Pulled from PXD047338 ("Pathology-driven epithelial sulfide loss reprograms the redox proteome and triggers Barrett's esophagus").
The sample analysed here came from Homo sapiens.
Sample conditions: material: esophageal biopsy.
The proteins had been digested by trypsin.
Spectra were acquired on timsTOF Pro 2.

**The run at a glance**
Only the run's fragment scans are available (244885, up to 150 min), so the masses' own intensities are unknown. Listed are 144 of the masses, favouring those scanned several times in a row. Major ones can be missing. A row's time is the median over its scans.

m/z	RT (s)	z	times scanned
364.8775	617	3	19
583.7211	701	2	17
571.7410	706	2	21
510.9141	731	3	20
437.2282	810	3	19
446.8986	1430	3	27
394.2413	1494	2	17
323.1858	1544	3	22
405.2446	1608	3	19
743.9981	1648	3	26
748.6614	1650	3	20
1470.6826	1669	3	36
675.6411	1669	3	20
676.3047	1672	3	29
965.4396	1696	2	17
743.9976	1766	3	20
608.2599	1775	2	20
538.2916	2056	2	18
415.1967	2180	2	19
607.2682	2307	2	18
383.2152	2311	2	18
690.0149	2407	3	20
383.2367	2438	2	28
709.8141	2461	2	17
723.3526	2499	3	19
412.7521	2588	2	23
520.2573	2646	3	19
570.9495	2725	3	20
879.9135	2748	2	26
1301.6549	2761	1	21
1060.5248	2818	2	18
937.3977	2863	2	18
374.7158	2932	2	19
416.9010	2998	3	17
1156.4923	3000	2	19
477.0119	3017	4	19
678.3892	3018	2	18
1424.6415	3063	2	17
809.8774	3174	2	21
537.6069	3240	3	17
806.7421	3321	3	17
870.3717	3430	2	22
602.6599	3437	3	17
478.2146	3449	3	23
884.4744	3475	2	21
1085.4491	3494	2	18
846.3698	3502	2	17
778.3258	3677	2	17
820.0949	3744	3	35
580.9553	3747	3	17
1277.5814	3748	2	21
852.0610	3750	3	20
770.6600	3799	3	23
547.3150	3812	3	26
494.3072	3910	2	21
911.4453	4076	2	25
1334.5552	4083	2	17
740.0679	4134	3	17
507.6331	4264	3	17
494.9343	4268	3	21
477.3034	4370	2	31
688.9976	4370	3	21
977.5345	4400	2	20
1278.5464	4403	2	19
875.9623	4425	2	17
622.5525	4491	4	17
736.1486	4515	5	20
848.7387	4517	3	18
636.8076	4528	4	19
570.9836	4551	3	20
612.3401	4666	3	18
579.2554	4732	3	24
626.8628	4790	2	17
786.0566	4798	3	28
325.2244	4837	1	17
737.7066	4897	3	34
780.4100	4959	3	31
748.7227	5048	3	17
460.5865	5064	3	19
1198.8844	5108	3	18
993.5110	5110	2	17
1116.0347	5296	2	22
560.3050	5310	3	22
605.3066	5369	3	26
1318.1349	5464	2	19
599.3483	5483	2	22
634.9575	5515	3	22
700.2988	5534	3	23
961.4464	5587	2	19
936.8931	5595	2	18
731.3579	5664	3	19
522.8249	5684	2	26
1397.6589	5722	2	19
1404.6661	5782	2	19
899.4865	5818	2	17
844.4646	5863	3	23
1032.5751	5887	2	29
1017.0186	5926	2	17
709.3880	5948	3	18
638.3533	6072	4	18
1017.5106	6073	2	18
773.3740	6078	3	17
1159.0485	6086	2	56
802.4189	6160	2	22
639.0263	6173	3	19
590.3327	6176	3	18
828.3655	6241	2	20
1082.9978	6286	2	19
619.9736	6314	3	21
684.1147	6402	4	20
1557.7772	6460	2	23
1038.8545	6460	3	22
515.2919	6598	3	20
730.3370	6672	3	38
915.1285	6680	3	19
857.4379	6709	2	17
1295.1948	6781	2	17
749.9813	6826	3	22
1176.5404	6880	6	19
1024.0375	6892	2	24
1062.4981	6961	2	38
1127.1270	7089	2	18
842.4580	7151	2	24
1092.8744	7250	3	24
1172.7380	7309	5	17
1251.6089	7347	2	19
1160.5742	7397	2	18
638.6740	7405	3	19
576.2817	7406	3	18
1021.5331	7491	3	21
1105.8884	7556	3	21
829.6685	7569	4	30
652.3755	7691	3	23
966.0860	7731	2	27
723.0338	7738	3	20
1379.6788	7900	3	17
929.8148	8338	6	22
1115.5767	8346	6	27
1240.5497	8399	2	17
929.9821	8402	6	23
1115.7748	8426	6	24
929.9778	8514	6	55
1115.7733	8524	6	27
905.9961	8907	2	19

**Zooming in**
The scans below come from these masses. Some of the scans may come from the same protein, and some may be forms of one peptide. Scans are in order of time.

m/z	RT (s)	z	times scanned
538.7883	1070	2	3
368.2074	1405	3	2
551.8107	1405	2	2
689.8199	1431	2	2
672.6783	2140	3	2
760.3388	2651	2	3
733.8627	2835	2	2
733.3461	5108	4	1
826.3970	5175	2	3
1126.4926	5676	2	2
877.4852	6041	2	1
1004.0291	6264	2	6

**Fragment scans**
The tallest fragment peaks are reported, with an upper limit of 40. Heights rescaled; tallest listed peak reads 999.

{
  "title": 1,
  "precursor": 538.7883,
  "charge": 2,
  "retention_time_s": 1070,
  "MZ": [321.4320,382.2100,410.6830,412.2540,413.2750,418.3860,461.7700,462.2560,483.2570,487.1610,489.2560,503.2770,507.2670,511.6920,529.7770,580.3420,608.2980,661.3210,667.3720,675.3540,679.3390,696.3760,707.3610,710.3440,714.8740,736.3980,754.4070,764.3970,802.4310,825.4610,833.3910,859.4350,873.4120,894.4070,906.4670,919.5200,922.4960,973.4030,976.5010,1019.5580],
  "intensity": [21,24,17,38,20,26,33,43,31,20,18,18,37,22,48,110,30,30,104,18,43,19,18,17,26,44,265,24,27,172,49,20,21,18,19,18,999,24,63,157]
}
Annotation: {"y4": 412.2540, "y6 +PA": 580.3420, "y7 +S": 667.3720, "y8 +S": 754.4070, "y10 +PA": 922.4960, "y11 +P": 1019.5580, "y8-H2O": 736.3980, "p-H2O^2+": 529.7770}
Shortlist:
- GPPASSPAPAPK: high
From: Zyxin (ZYX, Q15942)

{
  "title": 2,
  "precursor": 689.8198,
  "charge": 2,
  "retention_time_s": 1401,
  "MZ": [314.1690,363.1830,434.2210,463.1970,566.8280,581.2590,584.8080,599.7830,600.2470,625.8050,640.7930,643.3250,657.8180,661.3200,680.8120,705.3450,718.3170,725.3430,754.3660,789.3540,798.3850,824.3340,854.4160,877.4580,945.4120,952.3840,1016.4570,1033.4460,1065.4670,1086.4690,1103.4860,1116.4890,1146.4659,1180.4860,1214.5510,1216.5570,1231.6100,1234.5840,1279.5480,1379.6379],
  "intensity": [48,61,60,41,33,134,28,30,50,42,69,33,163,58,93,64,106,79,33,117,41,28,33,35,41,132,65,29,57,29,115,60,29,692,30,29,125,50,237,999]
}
Annotation: {"y3 +SKE": 363.1830, "y4 +A": 434.2210, "y5 +M(+15.99)": 581.2590, "y6 +H": 718.3170, "y7 +A": 789.3540, "y8 +M(+31.99)": 952.3840, "y9 +L": 1065.4670, "y10 +D": 1180.4860, "y11 +V": 1279.5480, "b3 +VVD": 314.1690, "b6 +LM(+31.99)A": 661.3200, "b7 +H": 798.3850, "b8 +M(+15.99)": 945.4120, "b9 +A": 1016.4570, "b10 +S": 1103.4860, "y10-CH4SO": 1116.4890, "b11-NH3": 1214.5510, "p-CH4SO^2+": 657.8180, "p-H2O^2+": 680.8120}
Shortlist:
- VVDLM(+31.99)AHM(+15.99)ASKE: fairly high
From: Glyceraldehyde-3-phosphate dehydrogenase (GAPDH, P04406)

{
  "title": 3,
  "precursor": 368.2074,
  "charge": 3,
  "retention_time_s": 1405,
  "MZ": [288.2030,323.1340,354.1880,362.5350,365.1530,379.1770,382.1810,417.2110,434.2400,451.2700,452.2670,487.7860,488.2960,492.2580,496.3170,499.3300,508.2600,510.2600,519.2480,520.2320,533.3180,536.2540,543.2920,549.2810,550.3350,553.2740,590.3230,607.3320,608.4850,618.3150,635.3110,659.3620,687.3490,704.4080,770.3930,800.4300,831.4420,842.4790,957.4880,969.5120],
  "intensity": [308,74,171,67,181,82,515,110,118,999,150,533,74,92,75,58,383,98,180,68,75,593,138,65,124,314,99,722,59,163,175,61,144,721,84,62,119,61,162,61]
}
Annotation: {"y2 +IR": 288.2030, "y3 +Y": 451.2700, "y4 +V": 550.3350, "y6 +PG": 704.4080, "y8^2+ +NR": 487.7860, "b5": 553.2740, "y3-NH3": 434.2400, "y4-NH3": 533.3180, "y5-NH3": 590.3230, "b3-NH3": 382.1810, "b5-NH3": 536.2540, "p-NH3^3+": 362.5350, "PGVY internal": 417.2110}
Shortlist:
- QNRPGVYIR: high
From: Serine protease 27 (PRSS27, Q9BQR3)

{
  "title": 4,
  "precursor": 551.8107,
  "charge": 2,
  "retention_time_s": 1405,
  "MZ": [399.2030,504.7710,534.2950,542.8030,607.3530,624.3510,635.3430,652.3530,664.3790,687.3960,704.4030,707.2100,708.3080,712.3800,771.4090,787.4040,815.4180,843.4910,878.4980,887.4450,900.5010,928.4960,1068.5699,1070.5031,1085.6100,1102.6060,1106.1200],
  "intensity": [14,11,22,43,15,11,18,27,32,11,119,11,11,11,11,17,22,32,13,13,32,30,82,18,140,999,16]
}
Annotation: {"y5": 607.3530, "y6 +P": 704.4030, "b3 +QNR": 399.2030, "b6 +PGV": 652.3530, "b7 +Y": 815.4180, "b8 +I": 928.4960, "y6-NH3": 687.3960, "y7-NH3": 843.4910, "a6": 624.3510, "a8": 900.5010, "p-H2O^2+": 542.8030, "p": 1102.6060}
Shortlist:
- QNRPGVYIR: high
From: Serine protease 27 (PRSS27, Q9BQR3)

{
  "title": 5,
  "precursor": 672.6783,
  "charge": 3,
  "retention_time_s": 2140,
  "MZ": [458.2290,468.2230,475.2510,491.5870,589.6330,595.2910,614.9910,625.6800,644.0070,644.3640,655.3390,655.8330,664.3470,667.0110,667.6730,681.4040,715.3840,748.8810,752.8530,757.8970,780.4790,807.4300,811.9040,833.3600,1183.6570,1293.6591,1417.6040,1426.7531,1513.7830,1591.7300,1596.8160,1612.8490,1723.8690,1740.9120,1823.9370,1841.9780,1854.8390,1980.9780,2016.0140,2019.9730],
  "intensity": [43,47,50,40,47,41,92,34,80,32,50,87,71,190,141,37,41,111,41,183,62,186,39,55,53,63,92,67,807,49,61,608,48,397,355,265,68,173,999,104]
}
Annotation: {"y4": 595.2910, "y10^2+": 664.3470, "y11 +V": 1426.7531, "y12 +S": 1513.7830, "y13 +V": 1612.8490, "y14 +Q": 1740.9120, "y15 +T": 1841.9780, "b11": 1183.6570, "y10-H2O^2+": 655.3390, "y10-NH3^2+": 655.8330, "y12-NH3^2+": 748.8810, "y14-NH3": 1723.8690, "p-NH3^3+": 667.0110, "p": 2016.0140}
Shortlist:
- SSTQVSVRPLQHTQYER: high
From: Dolichyl-diphosphooligosaccharide--protein glycosyltransferase 48 kDa subunit (DDOST, P39656)

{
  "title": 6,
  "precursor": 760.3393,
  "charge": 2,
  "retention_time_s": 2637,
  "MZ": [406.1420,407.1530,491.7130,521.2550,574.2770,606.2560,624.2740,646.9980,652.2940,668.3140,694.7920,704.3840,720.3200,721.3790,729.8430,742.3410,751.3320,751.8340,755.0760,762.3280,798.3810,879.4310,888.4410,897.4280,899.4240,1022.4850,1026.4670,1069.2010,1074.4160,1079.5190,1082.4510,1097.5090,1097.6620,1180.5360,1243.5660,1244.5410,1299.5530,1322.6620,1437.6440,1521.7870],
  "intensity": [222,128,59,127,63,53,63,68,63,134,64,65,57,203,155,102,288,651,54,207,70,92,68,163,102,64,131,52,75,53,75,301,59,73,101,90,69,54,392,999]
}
Annotation: {"y5": 521.2550, "y6 +F": 668.3140, "y8 +TQ": 897.4280, "y9 +E": 1026.4670, "y10 +A": 1097.5090, "y8-H2O": 879.4310, "b3-NH3": 406.1420, "b9-H2O": 1082.4510, "p-H2O^2+": 751.3320, "p-NH3^2+": 751.8340}
Shortlist:
- QFM(+15.99)AETQFTSGEK: high
From: Caprin-1 (CAPRIN1, Q14444)

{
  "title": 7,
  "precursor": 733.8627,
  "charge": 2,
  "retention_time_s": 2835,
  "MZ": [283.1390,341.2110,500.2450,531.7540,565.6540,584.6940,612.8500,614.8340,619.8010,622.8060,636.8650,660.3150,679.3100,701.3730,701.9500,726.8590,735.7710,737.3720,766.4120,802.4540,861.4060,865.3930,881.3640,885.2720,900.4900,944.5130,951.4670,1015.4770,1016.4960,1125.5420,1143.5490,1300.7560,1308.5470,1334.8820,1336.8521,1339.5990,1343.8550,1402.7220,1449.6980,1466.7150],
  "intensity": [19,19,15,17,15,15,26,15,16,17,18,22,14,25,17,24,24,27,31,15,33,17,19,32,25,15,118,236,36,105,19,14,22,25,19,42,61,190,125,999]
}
Annotation: {"y7": 861.4060, "y9 +PG": 1015.4770, "y10 +Q": 1143.5490, "p": 1466.7150}
Shortlist:
- (-17.03)-QLVQPGPHAM(+15.99)YAR: fairly high
From: Serine protease 27 (PRSS27, Q9BQR3)

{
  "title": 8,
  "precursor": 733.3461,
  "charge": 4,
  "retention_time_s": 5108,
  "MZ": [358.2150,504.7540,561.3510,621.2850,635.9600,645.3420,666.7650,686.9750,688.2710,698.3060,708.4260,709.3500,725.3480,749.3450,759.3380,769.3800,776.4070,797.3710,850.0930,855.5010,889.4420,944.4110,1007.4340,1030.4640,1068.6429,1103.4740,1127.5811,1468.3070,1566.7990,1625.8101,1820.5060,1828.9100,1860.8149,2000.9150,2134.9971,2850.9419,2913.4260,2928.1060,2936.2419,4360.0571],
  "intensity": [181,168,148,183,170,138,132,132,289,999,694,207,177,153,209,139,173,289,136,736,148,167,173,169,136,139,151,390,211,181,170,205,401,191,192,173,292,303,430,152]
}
Annotation: {"y5": 561.3510, "y6 +F": 708.4260, "y7 +F": 855.5010, "y17": 1828.9100, "b6": 698.3060, "b7 +V": 797.3710, "b18": 1860.8149, "y15-H2O": 1625.8101, "b21-NH3^2+": 1103.4740, "a7": 769.3800}
Shortlist:
- HYGPGWVSM(+15.99)ANAGKDTN(+0.98)GSQFFITTVK: low
- HYGPGWVSM(+15.99)AN(+0.98)AGKDTNGSQFFITTVK: very low
The doubt is over which residue is modified.
From: Peptidyl-prolyl cis-trans isomerase B (PPIB, P23284), if the peptide is right

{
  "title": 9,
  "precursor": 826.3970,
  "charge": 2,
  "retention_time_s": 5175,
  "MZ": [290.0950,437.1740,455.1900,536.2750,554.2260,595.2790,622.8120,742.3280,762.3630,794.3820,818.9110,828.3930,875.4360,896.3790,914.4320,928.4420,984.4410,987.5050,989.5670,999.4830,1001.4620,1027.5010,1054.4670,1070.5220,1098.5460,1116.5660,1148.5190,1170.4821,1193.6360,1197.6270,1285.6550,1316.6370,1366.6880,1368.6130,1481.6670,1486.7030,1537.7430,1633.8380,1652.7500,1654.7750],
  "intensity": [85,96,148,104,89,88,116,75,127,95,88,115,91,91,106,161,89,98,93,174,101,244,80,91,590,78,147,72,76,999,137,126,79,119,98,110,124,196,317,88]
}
Annotation: {"y10": 1148.5190, "y12 +GY": 1368.6130, "y13 +L": 1481.6670, "b9": 999.4830, "b10 +V": 1098.5460, "b11 +V": 1197.6270, "b14 +SSD": 1486.7030, "y4-H2O": 437.1740, "SSD internal": 290.0950}
Shortlist:
- GILGYTEHQVVSSDF: high
From: Glyceraldehyde-3-phosphate dehydrogenase (GAPDH, P04406)

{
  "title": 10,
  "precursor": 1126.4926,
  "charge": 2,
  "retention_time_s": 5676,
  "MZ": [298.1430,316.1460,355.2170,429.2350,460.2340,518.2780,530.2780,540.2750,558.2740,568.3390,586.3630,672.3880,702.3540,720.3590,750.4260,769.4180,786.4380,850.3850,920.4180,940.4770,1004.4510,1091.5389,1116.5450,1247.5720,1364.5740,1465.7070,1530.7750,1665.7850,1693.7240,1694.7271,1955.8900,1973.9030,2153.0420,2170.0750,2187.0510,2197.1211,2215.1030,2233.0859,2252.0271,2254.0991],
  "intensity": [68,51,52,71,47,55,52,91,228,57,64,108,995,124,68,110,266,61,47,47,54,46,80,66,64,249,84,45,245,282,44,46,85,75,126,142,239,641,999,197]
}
Annotation: {"y9": 1247.5720, "y13": 1693.7240, "b3 +DTV": 316.1460, "b4 +L": 429.2350, "b5 +E": 558.2740, "b9": 1004.4510, "b3-H2O": 298.1430, "b5-H2O": 540.2750, "a5": 530.2780, "y13 iso1": 1694.7271}
Shortlist:
- DTVLEPYADPYYDYEIER as its M+1 isotope: very low
- DTVLEPYADPYYDYEIER(+0.98): very low
The extra dalton could be deamidation or an isotope peak.
From: Zinc finger CCCH domain-containing protein 18 (ZC3H18, Q86VM9), if the peptide is right

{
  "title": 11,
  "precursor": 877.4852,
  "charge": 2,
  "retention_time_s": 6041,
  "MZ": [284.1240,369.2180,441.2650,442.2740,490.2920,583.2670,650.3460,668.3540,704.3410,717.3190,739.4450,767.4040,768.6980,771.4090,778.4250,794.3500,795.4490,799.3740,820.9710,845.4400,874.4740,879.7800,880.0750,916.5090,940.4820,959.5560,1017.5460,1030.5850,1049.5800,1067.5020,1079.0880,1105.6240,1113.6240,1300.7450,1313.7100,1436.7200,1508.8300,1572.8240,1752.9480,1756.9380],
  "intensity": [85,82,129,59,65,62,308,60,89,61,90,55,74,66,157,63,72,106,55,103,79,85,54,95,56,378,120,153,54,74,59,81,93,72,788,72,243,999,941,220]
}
Annotation: {"y6": 650.3460, "y9 +PLV": 959.5560, "y10 +A": 1030.5850, "y13 +PGE": 1313.7100, "y15^2+ +LD": 771.4090, "b4": 441.2650, "b13": 1300.7450, "PGE internal": 284.1240}
Shortlist:
- LVLDPGEAPLVPVYSGK: fairly high
From: NFATC2-interacting protein (NFATC2IP, Q8NCF5)

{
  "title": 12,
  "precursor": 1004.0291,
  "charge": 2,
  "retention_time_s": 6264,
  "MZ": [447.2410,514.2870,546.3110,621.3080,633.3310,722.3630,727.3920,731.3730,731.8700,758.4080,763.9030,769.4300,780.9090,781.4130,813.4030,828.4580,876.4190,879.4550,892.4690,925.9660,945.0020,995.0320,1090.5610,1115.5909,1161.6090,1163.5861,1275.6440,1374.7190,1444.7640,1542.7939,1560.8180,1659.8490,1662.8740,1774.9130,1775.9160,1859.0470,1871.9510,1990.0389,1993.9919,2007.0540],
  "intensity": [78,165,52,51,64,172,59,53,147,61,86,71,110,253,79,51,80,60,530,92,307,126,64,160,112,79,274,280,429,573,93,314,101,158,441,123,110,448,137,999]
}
Annotation: {"y4": 447.2410, "y5 +V": 546.3110, "y11": 1115.5909, "b8": 892.4690, "b10 +PT": 1090.5610, "b11 +A": 1161.6090, "b12 +N": 1275.6440, "b13 +V": 1374.7190, "b14^2+ +S": 731.3730, "b15 +V": 1560.8180, "b15^2+": 780.9090, "b17 +VD": 1774.9130, "y17-NH3": 1775.9160, "b14-H2O^2+": 722.3630, "b15-H2O": 1542.7939, "b17-NH3^2+": 879.4550, "p-H2O^2+": 995.0320, "p": 2007.0540}
Shortlist:
- LTGM(+15.99)AFRVPTANVSVVDLT: fairly high
From: Glyceraldehyde-3-phosphate dehydrogenase (GAPDH, P04406)

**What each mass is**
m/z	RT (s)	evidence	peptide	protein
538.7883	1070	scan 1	GPPASSPAPAPK	ZYX
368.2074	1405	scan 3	QNRPGVYIR	PRSS27
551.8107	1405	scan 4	QNRPGVYIR	PRSS27
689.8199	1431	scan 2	VVDLM(+31.99)AHM(+15.99)ASKE	GAPDH
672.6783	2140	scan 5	SSTQVSVRPLQHTQYER	DDOST
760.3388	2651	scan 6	QFM(+15.99)AETQFTSGEK	CAPRIN1
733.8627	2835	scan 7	(-17.03)-QLVQPGPHAM(+15.99)YAR	PRSS27
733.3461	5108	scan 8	HYGPGWVSM(+15.99)ANAGKDTN(+0.98)GSQFFITTVK (uncertain)	PPIB, if the peptide is right
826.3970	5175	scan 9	GILGYTEHQVVSSDF	GAPDH
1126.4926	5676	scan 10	DTVLEPYADPYYDYEIER as its M+1 isotope (only a guess)	ZC3H18, if the peptide is right
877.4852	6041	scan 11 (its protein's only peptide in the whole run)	LVLDPGEAPLVPVYSGK	NFATC2IP (rests on one peptide)
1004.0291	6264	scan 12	LTGM(+15.99)AFRVPTANVSVVDLT	GAPDH

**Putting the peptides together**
- Scans 2, 9 and 12: 3 peptides of Glyceraldehyde-3-phosphate dehydrogenase (GAPDH, P04406). These scans cover residues 228-246, 272-286 and 324-335 of its 335 residues.
- Scans 3, 4 and 7: 2 peptides of Serine protease 27 (PRSS27, Q9BQR3). These scans cover residues 94-106 and 256-264 of its 290 residues.